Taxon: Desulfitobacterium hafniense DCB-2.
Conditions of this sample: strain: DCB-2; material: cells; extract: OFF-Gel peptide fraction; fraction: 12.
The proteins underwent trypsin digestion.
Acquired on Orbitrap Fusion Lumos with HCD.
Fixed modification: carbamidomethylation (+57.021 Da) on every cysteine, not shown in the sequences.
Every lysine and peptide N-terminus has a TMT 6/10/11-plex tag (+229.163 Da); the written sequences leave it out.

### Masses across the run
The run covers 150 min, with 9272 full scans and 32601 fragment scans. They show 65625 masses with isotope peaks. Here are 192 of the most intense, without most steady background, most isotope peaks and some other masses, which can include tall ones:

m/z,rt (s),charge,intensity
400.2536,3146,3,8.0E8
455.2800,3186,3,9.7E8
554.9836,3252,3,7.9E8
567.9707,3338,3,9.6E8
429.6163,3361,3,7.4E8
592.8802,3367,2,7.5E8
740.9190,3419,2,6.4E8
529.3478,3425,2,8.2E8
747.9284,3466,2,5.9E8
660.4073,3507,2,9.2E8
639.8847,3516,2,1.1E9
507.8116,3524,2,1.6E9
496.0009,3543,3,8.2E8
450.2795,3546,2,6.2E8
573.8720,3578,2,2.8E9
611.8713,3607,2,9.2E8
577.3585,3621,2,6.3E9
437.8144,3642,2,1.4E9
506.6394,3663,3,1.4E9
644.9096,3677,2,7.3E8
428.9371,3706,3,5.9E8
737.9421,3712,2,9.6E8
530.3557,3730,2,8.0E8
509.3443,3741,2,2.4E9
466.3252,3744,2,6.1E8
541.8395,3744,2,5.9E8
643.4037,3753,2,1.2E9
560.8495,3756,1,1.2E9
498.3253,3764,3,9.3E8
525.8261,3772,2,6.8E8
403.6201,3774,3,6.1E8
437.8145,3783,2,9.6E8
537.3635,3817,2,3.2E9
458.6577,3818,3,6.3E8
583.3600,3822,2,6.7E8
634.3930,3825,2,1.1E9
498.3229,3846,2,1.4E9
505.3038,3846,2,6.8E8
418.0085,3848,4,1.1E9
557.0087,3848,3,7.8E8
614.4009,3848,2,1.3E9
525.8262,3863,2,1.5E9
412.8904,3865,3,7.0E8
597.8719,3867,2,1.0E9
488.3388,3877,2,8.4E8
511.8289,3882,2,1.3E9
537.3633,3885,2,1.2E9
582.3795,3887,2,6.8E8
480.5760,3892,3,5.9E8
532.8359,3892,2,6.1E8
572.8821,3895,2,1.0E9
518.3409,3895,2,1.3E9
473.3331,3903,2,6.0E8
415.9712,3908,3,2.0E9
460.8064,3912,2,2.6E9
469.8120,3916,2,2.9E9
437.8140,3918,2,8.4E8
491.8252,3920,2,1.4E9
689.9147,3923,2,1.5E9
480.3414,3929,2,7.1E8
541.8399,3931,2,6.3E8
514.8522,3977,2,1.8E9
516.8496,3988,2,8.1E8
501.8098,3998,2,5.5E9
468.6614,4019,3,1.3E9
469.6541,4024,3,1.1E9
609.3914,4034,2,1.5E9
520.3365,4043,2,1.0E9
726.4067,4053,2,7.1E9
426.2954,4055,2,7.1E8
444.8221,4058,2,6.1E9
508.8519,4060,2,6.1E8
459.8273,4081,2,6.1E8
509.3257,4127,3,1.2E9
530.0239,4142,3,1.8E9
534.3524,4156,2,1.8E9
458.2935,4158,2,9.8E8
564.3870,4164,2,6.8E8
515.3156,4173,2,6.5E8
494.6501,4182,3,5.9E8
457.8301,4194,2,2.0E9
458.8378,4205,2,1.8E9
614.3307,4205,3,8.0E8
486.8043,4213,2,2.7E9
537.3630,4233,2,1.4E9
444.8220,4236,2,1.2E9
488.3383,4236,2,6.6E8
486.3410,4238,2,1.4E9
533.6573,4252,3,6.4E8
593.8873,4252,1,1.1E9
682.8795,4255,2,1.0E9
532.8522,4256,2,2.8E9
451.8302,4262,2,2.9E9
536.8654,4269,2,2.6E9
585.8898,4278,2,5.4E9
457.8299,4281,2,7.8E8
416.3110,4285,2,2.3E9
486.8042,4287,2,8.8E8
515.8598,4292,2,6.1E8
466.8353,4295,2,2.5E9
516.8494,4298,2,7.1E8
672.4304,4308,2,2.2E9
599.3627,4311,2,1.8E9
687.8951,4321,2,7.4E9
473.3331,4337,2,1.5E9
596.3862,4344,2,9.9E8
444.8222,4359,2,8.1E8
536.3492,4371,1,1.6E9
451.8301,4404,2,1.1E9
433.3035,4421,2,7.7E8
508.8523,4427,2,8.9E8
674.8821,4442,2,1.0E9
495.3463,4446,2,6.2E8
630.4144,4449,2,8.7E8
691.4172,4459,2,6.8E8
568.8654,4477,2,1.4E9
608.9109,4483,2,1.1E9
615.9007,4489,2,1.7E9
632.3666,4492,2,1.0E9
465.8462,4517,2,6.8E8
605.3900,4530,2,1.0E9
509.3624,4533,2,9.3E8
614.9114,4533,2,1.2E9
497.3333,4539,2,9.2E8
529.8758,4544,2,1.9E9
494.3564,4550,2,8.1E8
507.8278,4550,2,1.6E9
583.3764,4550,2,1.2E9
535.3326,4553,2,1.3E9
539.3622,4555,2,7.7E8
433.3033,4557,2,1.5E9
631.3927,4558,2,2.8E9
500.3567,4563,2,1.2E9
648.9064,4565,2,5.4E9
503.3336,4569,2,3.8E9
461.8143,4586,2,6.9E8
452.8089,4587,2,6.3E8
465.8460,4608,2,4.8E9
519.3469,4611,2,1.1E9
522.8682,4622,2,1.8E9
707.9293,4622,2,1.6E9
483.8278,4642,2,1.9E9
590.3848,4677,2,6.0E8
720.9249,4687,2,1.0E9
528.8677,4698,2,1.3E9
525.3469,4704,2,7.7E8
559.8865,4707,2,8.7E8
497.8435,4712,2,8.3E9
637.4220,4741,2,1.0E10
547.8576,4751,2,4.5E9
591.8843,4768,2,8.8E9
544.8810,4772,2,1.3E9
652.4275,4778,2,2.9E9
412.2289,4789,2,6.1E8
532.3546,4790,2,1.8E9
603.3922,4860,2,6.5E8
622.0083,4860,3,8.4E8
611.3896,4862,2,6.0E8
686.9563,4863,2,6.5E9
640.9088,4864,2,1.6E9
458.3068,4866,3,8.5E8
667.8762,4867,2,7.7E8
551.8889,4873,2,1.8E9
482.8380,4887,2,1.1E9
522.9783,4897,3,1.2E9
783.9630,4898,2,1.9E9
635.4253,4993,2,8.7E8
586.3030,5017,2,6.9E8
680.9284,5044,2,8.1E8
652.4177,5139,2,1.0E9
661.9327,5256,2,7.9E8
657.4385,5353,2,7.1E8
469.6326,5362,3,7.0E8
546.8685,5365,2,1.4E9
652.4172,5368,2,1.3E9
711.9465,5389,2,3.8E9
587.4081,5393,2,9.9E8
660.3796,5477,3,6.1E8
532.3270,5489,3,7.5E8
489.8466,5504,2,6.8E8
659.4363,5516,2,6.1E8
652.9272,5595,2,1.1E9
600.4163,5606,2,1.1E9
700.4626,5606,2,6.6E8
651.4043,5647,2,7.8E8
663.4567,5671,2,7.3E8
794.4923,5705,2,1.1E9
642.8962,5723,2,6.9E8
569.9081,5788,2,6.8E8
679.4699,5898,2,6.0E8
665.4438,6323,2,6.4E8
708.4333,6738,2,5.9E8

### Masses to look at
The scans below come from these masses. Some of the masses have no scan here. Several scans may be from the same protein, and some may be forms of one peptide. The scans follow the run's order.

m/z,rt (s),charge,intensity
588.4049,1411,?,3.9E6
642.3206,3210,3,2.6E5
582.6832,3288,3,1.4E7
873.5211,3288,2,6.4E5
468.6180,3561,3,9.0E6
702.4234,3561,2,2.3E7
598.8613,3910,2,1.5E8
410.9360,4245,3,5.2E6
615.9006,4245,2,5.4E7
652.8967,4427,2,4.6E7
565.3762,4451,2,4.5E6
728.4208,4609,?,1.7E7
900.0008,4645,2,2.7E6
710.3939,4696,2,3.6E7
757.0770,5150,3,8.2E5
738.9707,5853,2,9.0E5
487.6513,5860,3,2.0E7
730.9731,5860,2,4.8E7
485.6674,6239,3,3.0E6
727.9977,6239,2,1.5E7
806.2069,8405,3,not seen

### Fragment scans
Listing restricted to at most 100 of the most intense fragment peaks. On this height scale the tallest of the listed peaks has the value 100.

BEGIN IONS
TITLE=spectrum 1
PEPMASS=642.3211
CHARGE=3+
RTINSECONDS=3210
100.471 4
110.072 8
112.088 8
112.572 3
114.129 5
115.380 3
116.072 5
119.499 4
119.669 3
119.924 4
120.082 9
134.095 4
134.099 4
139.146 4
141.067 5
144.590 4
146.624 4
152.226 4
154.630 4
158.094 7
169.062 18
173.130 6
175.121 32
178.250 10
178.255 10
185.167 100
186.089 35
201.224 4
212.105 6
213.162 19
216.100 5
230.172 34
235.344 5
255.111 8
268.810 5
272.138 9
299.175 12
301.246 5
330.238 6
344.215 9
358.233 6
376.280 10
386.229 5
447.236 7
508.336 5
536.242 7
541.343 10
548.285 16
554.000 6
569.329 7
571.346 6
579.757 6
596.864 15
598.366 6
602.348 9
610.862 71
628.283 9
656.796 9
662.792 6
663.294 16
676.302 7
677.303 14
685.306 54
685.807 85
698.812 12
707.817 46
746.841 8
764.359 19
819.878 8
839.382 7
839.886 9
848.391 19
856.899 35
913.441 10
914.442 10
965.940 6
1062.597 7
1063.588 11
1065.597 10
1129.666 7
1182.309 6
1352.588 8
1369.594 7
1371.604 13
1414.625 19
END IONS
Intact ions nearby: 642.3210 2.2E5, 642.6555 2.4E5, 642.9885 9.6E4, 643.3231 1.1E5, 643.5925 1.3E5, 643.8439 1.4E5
Peak assignments: none made
Leading candidate: no peptide assigned

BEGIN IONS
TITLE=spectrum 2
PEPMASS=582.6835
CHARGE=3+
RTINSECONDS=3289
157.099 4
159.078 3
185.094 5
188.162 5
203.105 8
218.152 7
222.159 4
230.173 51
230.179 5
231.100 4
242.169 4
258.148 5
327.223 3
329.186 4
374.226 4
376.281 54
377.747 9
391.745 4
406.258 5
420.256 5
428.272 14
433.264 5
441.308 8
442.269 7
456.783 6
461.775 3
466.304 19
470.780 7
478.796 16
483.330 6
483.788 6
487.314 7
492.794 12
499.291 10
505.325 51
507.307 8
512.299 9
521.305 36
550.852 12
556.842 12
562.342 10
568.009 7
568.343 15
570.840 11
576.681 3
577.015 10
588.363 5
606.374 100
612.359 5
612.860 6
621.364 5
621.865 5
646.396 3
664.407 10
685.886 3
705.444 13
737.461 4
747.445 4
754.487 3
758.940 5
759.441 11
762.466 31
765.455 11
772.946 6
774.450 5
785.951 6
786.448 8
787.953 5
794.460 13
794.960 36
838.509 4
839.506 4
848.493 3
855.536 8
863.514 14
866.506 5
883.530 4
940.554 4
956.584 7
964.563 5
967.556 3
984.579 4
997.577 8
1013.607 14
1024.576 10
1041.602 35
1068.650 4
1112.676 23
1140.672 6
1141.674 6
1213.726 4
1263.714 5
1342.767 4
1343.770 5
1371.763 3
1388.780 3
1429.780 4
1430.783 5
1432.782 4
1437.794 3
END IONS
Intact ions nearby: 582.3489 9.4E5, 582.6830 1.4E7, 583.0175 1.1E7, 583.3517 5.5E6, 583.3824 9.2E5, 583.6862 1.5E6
Peak assignments:
- internal GV, 157.099
- internal TG, 159.078
- internal TT-H2O, 185.094
- internal TT, 203.105
- intact tag, 230.173
- internal TE, 231.100
- b2²⁺, 242.169
- internal TGV, 258.148
- y1, 376.281
- b5²⁺, 391.745
- b6-H2O²⁺, 433.264
- b6²⁺, 442.269
- b2-NH3, 466.304
- b2, 483.330
- b7-H2O²⁺, 483.788
- y2-H2O, 487.314
- b7²⁺, 492.794
- y2, 505.325
- b8-H2O²⁺, 512.299
- b8²⁺, 521.305
- b9²⁺, 570.840
- parent-H2O³⁺, 576.681
- y3-H2O, 588.363
- y3, 606.374
- b10-H2O²⁺, 612.359
- b10-H2O²⁺ 13C, 612.860
- b10²⁺, 621.364
- b10²⁺ 13C, 621.865
- b4-NH3, 664.407
- b11²⁺, 685.886
- y4, 705.444
- y5, 762.466
- b5-NH3, 765.455
- a6, 855.536
- y6, 863.514
- b6-NH3, 866.506
- b6, 883.530
- a7, 956.584
- y7, 964.563
- b7-NH3, 967.556
- b7, 984.579
- a8, 1013.607
- b8-NH3, 1024.576
- b8, 1041.602
- a9, 1112.676
- b9, 1140.672
- b9 13C, 1141.674
- y10, 1263.714
Leading candidate: PRPTTTTGVTEK [confident, 99%]

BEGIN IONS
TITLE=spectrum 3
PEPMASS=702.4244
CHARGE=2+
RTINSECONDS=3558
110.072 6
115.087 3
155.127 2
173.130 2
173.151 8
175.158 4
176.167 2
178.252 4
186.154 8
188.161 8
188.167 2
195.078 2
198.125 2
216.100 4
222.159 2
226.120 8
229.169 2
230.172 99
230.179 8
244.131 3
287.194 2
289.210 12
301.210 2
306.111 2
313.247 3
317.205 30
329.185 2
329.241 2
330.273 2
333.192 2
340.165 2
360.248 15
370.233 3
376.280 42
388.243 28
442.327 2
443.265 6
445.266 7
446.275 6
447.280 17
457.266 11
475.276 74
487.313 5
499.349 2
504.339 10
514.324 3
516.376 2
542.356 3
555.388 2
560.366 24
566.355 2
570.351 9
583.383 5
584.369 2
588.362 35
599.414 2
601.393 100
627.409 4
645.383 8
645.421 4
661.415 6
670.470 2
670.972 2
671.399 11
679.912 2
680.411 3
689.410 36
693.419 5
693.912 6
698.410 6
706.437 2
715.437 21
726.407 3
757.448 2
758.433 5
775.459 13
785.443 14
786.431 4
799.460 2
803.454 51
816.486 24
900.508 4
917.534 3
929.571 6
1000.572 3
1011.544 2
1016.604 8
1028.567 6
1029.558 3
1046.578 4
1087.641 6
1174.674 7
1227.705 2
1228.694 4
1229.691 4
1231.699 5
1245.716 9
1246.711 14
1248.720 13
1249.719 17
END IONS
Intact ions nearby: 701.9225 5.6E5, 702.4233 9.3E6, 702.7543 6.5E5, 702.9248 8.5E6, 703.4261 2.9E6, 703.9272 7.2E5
Peak assignments:
- internal PQ-CO, 198.125
- internal TN, 216.100
- internal PQ, 226.120
- intact tag, 230.172
- a1, 289.210
- b1, 317.205
- internal ITN, 329.185
- internal NPQ, 340.165
- a2, 360.248
- b2-H2O, 370.233
- y1, 376.280
- b2, 388.243
- a3, 447.280
- b3-H2O, 457.266
- b3, 475.276
- y2-NH3, 487.313
- y2, 504.339
- a4, 560.366
- b4-H2O, 570.351
- y3-H2O, 583.383
- y3-NH3, 584.369
- b4, 588.362
- y3, 601.393
- a5, 661.415
- b5-H2O, 671.399
- b5, 689.410
- parent-H2O²⁺, 693.419
- parent-NH3²⁺, 693.912
- y4-NH3, 698.410
- y4, 715.437
- a6, 775.459
- b6-H2O, 785.443
- b6-NH3, 786.431
- y5-NH3, 799.460
- b6, 803.454
- y5, 816.486
- b7, 900.508
- y6, 929.571
- a8, 1000.572
- b8-NH3, 1011.544
- y7, 1016.604
- b8, 1028.567
- y8, 1087.641
Leading candidate: SASITNPQK [confident, 99%]

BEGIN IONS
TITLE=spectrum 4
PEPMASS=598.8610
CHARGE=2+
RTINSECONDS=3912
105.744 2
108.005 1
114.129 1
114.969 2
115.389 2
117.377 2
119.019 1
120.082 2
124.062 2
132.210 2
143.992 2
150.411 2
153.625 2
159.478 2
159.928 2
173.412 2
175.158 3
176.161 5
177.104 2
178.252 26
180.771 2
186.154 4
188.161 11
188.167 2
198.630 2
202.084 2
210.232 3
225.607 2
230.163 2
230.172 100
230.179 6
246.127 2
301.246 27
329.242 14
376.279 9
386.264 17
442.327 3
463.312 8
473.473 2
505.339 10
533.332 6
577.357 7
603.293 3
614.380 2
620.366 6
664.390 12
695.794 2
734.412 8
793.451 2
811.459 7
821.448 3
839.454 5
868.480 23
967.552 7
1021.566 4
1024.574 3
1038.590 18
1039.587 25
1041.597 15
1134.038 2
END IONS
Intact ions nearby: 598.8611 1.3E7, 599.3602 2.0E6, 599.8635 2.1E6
Peak assignments:
- Imm-F, 120.082
- intact tag, 230.172
- a1, 301.246
- b1, 329.242
- y1, 376.279
- b2, 386.264
- y2, 463.312
- a3, 505.339
- b3, 533.332
- y3, 577.357
- b4, 620.366
- y4, 664.390
- b5, 734.412
- y5-H2O, 793.451
- y5, 811.459
- b6, 821.448
- y6, 868.480
Leading candidate: VGFSNSK [confident, 99%]

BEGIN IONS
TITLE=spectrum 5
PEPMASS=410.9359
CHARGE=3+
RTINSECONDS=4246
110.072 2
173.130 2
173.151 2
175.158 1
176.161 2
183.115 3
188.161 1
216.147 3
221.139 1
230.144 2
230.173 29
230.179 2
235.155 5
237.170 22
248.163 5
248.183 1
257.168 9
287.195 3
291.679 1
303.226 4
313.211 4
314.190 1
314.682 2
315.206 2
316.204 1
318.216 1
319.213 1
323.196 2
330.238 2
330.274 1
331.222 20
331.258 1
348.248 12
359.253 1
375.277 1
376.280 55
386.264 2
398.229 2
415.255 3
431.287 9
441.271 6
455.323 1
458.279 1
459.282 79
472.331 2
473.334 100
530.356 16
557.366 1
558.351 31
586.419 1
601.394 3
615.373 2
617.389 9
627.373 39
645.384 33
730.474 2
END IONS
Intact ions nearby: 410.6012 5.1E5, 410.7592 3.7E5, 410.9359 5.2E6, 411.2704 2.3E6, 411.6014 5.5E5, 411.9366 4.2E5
Peak assignments:
- intact tag, 230.173
- y2²⁺, 237.170
- a1, 303.226
- b1, 331.222
- y1-NH3, 359.253
- y1, 376.280
- a2, 431.287
- b2-H2O, 441.271
- y2-H2O, 455.323
- b2, 459.282
- y2, 473.334
- a3, 530.356
- b3, 558.351
- y3, 586.419
- a4, 617.389
- b4-H2O, 627.373
- b4, 645.384
Leading candidate: TQVSIPK [probable, 95%]

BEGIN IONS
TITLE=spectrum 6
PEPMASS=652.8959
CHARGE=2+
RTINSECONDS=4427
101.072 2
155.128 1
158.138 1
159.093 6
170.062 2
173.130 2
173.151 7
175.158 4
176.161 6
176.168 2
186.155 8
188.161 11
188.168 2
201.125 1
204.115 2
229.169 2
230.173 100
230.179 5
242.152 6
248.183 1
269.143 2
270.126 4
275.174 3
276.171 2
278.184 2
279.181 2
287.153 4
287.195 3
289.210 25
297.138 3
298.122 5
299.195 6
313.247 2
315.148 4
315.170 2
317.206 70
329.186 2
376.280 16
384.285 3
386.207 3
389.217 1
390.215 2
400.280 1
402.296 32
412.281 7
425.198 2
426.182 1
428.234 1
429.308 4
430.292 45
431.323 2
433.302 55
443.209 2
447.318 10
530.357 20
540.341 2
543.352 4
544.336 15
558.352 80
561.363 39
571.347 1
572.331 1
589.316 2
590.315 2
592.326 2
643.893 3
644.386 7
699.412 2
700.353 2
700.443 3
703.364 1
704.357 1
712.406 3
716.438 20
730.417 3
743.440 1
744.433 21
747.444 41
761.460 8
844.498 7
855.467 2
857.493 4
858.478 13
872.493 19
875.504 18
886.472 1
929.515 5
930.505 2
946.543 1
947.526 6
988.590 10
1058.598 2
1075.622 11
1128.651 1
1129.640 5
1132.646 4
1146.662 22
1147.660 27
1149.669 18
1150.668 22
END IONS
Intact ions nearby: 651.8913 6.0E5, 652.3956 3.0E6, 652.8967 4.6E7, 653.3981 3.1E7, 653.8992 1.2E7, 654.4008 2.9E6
Peak assignments:
- Imm-Q, 101.072
- Imm-W, 159.093
- intact tag, 230.173
- internal IQ, 242.152
- internal QW-CO, 287.153
- a1, 289.210
- internal QW, 315.148
- b1, 317.206
- y1, 376.280
- a2, 402.296
- b2-H2O, 412.281
- internal IQW, 428.234
- b2, 430.292
- y2, 433.302
- internal QWQ, 443.209
- a3, 530.357
- b3-H2O, 540.341
- y3-H2O, 543.352
- y3-NH3, 544.336
- b3, 558.352
- y3, 561.363
- parent-H2O²⁺, 643.893
- parent-NH3²⁺, 644.386
- a4, 716.438
- y4-NH3, 730.417
- b4, 744.433
- y4, 747.444
- a5, 844.498
- b5-NH3, 855.467
- y5-NH3, 858.478
- b5, 872.493
- y5, 875.504
- b6, 929.515
- y6, 988.590
Leading candidate: SIQWQGK [confident, 99%]

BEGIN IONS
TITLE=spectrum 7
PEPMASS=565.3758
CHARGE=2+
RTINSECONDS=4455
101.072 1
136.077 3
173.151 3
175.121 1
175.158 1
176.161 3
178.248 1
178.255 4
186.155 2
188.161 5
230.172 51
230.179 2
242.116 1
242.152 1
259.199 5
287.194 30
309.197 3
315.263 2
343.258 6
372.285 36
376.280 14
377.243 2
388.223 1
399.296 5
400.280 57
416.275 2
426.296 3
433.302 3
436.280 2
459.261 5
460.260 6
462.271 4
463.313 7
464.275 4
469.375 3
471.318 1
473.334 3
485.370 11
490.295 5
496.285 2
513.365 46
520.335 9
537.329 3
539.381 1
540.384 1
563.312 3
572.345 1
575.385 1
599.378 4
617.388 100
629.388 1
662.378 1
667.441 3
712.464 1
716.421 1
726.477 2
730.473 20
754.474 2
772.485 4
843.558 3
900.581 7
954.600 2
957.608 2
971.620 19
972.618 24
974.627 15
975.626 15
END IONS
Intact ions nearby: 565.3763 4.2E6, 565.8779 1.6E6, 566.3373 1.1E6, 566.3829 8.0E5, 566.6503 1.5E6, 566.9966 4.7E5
Peak assignments:
- intact tag, 230.172
- internal PGS, 242.116
- a1, 259.199
- b1, 287.194
- y4²⁺, 309.197
- a2, 372.285
- y1, 376.280
- b2, 400.280
- y2, 463.313
- a3, 485.370
- b3, 513.365
- y3, 520.335
- y4-H2O, 599.378
- y4, 617.388
- b5, 667.441
- y5-H2O, 712.464
- a6, 726.477
- y5, 730.473
- b6, 754.474
- y6, 843.558
Leading candidate: GILPGSK [confident, 99%]

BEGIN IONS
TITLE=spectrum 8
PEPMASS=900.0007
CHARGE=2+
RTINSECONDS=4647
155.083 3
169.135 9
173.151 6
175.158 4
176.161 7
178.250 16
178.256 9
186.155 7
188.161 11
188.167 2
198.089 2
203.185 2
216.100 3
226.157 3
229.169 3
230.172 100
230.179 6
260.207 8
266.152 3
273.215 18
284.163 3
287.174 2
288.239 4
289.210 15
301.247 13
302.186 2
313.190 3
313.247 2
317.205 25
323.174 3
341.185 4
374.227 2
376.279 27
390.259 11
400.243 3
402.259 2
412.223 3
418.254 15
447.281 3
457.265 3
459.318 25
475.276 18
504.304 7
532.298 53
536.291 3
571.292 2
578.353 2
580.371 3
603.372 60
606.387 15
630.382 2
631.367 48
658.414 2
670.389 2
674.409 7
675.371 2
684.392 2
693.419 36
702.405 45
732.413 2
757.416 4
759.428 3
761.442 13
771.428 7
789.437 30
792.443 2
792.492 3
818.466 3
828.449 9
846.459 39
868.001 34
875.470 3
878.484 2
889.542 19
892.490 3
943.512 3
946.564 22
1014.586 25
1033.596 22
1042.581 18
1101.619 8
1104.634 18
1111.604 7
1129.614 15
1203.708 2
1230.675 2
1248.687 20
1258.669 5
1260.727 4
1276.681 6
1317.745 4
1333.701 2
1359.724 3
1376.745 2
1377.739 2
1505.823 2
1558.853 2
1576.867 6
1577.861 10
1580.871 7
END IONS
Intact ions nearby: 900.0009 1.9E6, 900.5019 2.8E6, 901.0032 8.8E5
Peak assignments:
- internal TGG-H2O, 198.089
- internal TGG, 216.100
- intact tag, 230.172
- internal PVS-H2O, 266.152
- internal PVS, 284.163
- a1, 289.210
- b1, 317.205
- internal SGPV, 341.185
- y1, 376.279
- a2, 390.259
- b2-H2O, 400.243
- b2, 418.254
- a3, 447.281
- b3-H2O, 457.265
- y2-CH4SO, 459.318
- b3, 475.276
- a4, 504.304
- b4, 532.298
- a5, 603.372
- y3-CH4SO, 606.387
- b5, 631.367
- y3, 670.389
- a6, 674.409
- b6-H2O, 684.392
- y4-CH4SO, 693.419
- b6, 702.405
- y4, 757.416
- a7, 761.442
- b7-H2O, 771.428
- b7, 789.437
- y5-CH4SO, 792.492
- a8, 818.466
- b8-H2O, 828.449
- b8, 846.459
- parent-CH4SO²⁺, 868.001
- y6-CH4SO, 889.542
- b9, 943.512
- y7-CH4SO, 946.564
- a10, 1014.586
- y8-CH4SO, 1033.596
- b10, 1042.581
- a11, 1101.619
- y9-CH4SO, 1104.634
- b11-H2O, 1111.604
- b11, 1129.614
- y10-CH4SO, 1203.708
- a12, 1248.687
- b12-H2O, 1258.669
- y11-CH4SO, 1260.727
- b12, 1276.681
- y12-CH4SO, 1317.745
- b13-CH4SO, 1359.724
Leading candidate: STGGVASGPVSFM[+15.9949]K [confident, 99%]

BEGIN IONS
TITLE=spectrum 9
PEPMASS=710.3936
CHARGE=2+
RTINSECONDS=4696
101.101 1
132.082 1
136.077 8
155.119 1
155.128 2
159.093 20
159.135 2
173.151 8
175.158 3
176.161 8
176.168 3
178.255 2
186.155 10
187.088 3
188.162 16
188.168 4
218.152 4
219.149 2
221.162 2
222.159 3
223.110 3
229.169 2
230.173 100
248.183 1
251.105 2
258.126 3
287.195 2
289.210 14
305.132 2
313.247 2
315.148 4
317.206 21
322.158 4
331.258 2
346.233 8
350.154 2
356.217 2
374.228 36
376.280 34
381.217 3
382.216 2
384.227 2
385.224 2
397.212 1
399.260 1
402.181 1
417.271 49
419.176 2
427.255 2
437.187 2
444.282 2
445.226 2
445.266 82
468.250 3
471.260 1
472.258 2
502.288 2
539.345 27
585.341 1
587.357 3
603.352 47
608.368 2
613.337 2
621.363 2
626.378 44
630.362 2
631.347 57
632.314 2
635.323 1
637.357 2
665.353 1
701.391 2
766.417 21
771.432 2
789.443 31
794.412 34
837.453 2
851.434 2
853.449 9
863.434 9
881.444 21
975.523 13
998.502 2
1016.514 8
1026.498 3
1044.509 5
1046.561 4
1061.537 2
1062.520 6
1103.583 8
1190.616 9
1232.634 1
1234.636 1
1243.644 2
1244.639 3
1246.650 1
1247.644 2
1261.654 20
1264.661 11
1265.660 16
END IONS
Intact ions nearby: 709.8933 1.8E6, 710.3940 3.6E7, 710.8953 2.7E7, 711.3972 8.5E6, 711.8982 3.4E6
Peak assignments:
- Imm-Y, 136.077
- Imm-W, 159.093
- internal YS-CO, 223.110
- intact tag, 230.173
- internal YS, 251.105
- internal AW, 258.126
- a1, 289.210
- internal GAW, 315.148
- b1, 317.206
- internal WY-CO, 322.158
- a2, 346.233
- internal WY, 350.154
- b2-H2O, 356.217
- b2, 374.228
- y1, 376.280
- a3, 417.271
- internal WYS-H2O, 419.176
- b3-H2O, 427.255
- internal WYS, 437.187
- b3, 445.266
- y2, 539.345
- a4, 603.352
- y3-H2O, 608.368
- b4-H2O, 613.337
- y3, 626.378
- b4, 631.347
- parent-H2O²⁺, 701.391
- a5, 766.417
- y4-H2O, 771.432
- y4, 789.443
- b5, 794.412
- a6, 853.449
- b6-H2O, 863.434
- b6, 881.444
- y5, 975.523
- a7, 1016.514
- b7-H2O, 1026.498
- b7, 1044.509
- y6, 1046.561
- y7, 1103.583
Leading candidate: SGAWYSYK [confident, 99%]

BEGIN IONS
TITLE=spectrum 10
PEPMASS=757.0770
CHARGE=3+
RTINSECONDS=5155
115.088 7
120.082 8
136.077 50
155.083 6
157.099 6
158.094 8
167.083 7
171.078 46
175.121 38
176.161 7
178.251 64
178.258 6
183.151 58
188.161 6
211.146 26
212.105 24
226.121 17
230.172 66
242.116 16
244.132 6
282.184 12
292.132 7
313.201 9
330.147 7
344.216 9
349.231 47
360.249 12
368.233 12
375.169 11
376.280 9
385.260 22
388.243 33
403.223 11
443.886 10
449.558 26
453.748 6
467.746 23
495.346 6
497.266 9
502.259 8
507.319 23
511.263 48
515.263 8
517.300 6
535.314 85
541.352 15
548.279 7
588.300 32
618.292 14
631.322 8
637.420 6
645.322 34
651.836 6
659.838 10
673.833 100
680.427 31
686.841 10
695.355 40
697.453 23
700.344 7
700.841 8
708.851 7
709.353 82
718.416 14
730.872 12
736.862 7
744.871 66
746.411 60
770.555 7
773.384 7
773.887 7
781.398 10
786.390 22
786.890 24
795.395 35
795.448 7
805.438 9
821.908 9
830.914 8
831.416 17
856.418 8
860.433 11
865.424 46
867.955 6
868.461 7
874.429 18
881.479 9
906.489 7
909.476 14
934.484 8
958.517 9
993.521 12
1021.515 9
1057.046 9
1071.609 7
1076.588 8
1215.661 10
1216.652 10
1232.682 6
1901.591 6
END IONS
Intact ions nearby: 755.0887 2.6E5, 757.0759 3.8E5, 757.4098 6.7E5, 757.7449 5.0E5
Peak assignments:
- Imm-F, 120.082
- Imm-Y, 136.077
- y1-NH3, 158.094
- y1, 175.121
- intact tag, 230.172
- internal GVR, 313.201
- y6²⁺, 349.231
- a2, 360.249
- y3-NH3, 368.233
- internal PNY, 375.169
- y3, 385.260
- b2, 388.243
- a3, 507.319
- b3-H2O, 517.300
- b3, 535.314
- y6-NH3, 680.427
- y6, 697.453
- a5, 718.416
- b5, 746.411
- y7-NH3, 795.448
- y15²⁺, 867.955
- y15²⁺ 13C, 868.461
- a6, 881.479
- b6, 909.476
- y8-NH3, 958.517
- y9-NH3, 1071.609
- y11-NH3, 1215.661
- y11, 1232.682
Leading candidate: GTFPNYQGSIYDGVRPLR [confident, 99%]

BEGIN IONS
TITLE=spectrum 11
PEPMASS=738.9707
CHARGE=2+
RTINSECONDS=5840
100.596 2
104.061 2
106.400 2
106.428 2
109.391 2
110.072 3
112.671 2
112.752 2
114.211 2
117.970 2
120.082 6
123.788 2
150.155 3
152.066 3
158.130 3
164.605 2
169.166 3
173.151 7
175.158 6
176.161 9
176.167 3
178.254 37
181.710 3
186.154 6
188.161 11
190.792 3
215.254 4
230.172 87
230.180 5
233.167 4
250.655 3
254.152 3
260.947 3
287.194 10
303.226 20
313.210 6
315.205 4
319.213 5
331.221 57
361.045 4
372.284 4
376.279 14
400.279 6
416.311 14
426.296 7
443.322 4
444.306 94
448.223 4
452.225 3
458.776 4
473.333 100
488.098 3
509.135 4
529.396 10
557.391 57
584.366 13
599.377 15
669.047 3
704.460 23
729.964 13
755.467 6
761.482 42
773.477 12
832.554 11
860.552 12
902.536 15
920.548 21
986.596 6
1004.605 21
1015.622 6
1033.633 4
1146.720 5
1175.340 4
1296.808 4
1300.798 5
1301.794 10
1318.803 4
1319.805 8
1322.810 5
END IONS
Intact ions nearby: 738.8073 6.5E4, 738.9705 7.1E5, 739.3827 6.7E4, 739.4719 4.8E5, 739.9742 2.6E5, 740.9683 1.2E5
Peak assignments: none made
Leading candidate: no confident match

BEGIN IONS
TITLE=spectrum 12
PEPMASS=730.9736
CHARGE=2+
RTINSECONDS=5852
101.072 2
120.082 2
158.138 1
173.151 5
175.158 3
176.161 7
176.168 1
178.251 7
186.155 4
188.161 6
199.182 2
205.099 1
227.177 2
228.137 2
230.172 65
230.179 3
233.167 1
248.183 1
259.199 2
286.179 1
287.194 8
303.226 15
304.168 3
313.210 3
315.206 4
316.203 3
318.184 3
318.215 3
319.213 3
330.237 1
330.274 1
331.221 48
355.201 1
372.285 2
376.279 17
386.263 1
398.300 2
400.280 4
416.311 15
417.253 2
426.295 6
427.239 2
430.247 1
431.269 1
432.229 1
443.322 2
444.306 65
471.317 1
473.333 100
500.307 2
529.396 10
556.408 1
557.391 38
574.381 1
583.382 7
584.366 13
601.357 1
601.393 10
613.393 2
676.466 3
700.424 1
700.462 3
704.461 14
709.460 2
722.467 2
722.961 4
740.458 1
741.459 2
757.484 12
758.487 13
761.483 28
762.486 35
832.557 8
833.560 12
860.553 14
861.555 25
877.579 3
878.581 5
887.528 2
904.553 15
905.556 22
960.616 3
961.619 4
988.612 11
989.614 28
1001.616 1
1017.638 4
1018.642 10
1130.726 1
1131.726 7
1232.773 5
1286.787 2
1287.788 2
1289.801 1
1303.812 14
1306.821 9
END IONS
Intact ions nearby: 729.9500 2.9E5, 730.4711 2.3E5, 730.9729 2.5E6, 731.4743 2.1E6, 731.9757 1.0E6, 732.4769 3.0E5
Peak assignments:
- Imm-Q, 101.072
- Imm-F, 120.082
- internal LI-CO, 199.182
- internal FG, 205.099
- internal LI, 227.177
- internal VQ, 228.137
- intact tag, 230.172
- a1, 303.226
- internal FGV, 304.168
- internal IFG, 318.184
- b1, 331.221
- y1, 376.279
- a2, 416.311
- internal IFGV, 417.253
- b2-H2O, 426.295
- internal LIFG, 431.269
- internal FGVQ, 432.229
- b2, 444.306
- y2, 473.333
- a3, 529.396
- b3, 557.391
- y3-H2O, 583.382
- y3-NH3, 584.366
- y3, 601.393
- a4, 676.466
- y4, 700.462
- b4, 704.461
- y5-NH3, 740.458
- y5, 757.484
- b5, 761.483
- a6, 832.557
- b6, 860.553
- y6-NH3, 887.528
- y6, 904.553
- a7, 960.616
- b7, 988.612
- y7, 1017.638
- y8, 1130.726
Leading candidate: TLIFGVQPK [confident, 99%]

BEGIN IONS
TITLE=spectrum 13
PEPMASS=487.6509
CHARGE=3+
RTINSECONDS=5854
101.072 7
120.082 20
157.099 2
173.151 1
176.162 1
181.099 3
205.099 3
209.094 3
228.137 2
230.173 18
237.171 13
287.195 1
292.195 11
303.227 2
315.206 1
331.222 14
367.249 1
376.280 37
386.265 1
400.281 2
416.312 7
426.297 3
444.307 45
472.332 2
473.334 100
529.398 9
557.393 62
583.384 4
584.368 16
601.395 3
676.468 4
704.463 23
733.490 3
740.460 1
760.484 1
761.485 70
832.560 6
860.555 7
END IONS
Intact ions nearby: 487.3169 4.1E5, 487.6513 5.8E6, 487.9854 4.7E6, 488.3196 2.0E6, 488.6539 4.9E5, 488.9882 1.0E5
Same neutral mass as scan 12, in a different charge state and at about the same time. Recurring here: scan 12's b2, b3, b4, b5, b6, y1, y2 and y3.
Peak assignments:
- Imm-Q, 101.072
- Imm-F, 120.082
- internal GV, 157.099
- internal FG, 205.099
- internal VQ, 228.137
- intact tag, 230.173
- y2²⁺, 237.171
- a1, 303.227
- b1, 331.222
- y1, 376.280
- a2, 416.312
- b2-H2O, 426.297
- b2, 444.307
- y2, 473.334
- a3, 529.398
- b3, 557.393
- y3-H2O, 583.384
- y3-NH3, 584.368
- y3, 601.395
- a4, 676.468
- b4, 704.463
- a5, 733.490
- y5-NH3, 740.460
- b5, 761.485
- a6, 832.560
- b6, 860.555
Leading candidate: TLIFGVQPK [confident, 99%]

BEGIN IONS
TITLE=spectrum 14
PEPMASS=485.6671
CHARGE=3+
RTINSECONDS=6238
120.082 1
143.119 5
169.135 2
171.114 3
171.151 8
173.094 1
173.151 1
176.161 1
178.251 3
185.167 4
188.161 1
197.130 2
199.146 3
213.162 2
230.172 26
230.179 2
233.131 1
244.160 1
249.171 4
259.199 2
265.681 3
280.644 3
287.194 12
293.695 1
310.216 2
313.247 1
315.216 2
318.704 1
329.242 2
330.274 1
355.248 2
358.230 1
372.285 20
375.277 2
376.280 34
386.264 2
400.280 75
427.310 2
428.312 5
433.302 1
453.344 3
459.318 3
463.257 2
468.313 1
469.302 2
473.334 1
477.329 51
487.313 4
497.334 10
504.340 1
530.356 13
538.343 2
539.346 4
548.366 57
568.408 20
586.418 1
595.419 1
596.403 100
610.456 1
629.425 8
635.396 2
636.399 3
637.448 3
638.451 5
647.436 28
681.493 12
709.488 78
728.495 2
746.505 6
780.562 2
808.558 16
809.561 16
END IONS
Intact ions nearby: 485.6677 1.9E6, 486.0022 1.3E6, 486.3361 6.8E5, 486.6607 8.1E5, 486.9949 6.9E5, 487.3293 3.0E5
Peak assignments:
- internal VA-CO, 143.119
- internal PV-CO, 169.135
- internal VA, 171.114
- internal VV-CO, 171.151
- internal AT, 173.094
- internal VL-CO, 185.167
- internal PV, 197.130
- internal VV, 199.146
- internal VL, 213.162
- intact tag, 230.172
- a1, 259.199
- y3-H2O²⁺, 265.681
- b1, 287.194
- internal IPV, 310.216
- y4-H2O²⁺, 315.216
- a2, 372.285
- y1, 376.280
- b2, 400.280
- y2-H2O, 459.318
- y2, 477.329
- b3, 497.334
- y3-H2O, 530.356
- y3, 548.366
- a4, 568.408
- b4, 596.403
- y4-H2O, 629.425
- y4, 647.436
- a5, 681.493
- b5, 709.488
- y5-H2O, 728.495
- y5, 746.505
- a6, 780.562
- b6, 808.558
- b6 13C, 809.561
Leading candidate: GIPVLVVATK [confident, 99%]

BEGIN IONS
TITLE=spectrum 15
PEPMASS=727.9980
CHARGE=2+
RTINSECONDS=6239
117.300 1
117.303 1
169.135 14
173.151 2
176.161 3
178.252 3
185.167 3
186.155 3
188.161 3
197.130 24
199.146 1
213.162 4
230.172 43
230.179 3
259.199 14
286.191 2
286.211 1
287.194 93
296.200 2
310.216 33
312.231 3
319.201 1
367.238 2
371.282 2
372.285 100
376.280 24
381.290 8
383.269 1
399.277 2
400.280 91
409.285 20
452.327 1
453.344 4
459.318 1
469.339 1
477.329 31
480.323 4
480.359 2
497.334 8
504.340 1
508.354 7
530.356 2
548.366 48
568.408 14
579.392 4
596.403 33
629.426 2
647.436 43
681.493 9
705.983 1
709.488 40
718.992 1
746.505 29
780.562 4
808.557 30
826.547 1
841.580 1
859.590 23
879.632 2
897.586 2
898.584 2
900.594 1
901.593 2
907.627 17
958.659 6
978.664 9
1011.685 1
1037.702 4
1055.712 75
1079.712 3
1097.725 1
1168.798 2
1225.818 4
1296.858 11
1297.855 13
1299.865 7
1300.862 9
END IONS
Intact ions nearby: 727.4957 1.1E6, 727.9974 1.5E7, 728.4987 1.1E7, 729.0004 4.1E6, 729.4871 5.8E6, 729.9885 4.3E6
Same neutral mass as scan 14, in a different charge state and at about the same time. Recurring here: scan 14's b4, b5, b6, y1, y2, y3, y4 and y5.
Peak assignments:
- internal PV-CO, 169.135
- internal VL-CO, 185.167
- internal PV, 197.130
- internal VV, 199.146
- internal VL, 213.162
- intact tag, 230.172
- a1, 259.199
- b1, 287.194
- internal IPV, 310.216
- internal VLV, 312.231
- a2, 372.285
- y1, 376.280
- internal LVVA, 383.269
- b2, 400.280
- internal PVLV, 409.285
- y2-H2O, 459.318
- a3, 469.339
- y2, 477.329
- b3, 497.334
- internal PVLVV, 508.354
- y3-H2O, 530.356
- y3, 548.366
- a4, 568.408
- internal PVLVVA, 579.392
- b4, 596.403
- y4-H2O, 629.426
- y4, 647.436
- a5, 681.493
- b5, 709.488
- parent-H2O²⁺, 718.992
- y5, 746.505
- a6, 780.562
- b6, 808.557
- y6-H2O, 841.580
- y6, 859.590
- a7, 879.632
- b7, 907.627
- y7, 958.659
- b8, 978.664
- y8-H2O, 1037.702
- y8, 1055.712
- b9, 1079.712
- y9, 1168.798
Leading candidate: GIPVLVVATK [confident, 99%]

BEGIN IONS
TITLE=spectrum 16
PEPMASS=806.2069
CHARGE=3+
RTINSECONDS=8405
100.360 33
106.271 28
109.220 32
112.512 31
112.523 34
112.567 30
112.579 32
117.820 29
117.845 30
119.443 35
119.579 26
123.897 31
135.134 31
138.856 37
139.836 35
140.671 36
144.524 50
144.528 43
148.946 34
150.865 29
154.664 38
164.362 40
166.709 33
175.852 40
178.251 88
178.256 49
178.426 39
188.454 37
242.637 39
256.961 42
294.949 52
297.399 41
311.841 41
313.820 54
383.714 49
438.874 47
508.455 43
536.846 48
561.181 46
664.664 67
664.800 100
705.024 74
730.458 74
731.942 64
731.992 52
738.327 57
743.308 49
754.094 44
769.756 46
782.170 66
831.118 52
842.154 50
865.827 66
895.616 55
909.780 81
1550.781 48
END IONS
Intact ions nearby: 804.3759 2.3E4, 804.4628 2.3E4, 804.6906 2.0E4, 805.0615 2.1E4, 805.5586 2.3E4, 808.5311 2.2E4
Peak assignments: none made
Leading candidate: not identified

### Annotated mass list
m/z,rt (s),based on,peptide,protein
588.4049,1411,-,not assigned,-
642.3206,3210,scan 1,not assigned,-
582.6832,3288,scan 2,PRPTTTTGVTEK,Ribonucleoside-diphosphate reductase (B8G0R6)
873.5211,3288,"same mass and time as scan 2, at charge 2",PRPTTTTGVTEK,Ribonucleoside-diphosphate reductase (B8G0R6)
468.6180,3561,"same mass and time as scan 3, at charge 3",SASITNPQK,Ribonucleoside-diphosphate reductase (B8G0R6)
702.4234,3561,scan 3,SASITNPQK,Ribonucleoside-diphosphate reductase (B8G0R6)
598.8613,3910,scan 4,VGFSNSK,Ribonucleoside-diphosphate reductase (B8G0R6)
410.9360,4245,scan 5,TQVSIPK,Ribonucleoside-diphosphate reductase (B8G0R6)
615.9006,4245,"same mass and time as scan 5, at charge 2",TQVSIPK,Ribonucleoside-diphosphate reductase (B8G0R6)
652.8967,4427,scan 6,SIQWQGK,Ribonucleoside-diphosphate reductase (B8G0R6)
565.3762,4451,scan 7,GILPGSK,Ribonucleoside-diphosphate reductase (B8G0R6)
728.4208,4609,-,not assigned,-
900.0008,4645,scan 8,STGGVASGPVSFM[+15.9949]K,Ribonucleoside-diphosphate reductase (B8G0R6)
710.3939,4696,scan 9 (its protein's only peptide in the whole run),SGAWYSYK,recA (rests on one peptide)
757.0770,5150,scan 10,GTFPNYQGSIYDGVRPLR,Ribonucleoside-diphosphate reductase (B8G0R6)
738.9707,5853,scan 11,not assigned,-
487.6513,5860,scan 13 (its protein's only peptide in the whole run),TLIFGVQPK,Hydrogenase maturation protease (B8FWF4) (rests on one peptide)
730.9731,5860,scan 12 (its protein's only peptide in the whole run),TLIFGVQPK,Hydrogenase maturation protease (B8FWF4) (rests on one peptide)
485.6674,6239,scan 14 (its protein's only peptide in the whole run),GIPVLVVATK,engB (rests on one peptide)
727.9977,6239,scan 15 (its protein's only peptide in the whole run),GIPVLVVATK,engB (rests on one peptide)
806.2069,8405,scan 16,not assigned,-

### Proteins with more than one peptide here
- Scans 2, 3, 4, 5, 6, 7, 8 and 10: 8 peptides of Ribonucleoside-diphosphate reductase (Dhaf_0267, B8G0R6). These scans cover residues 146-159, 385-391, 473-479, 587-593, 771-788, 960-966, 980-991 and 1109-1117 of its 1153 residues.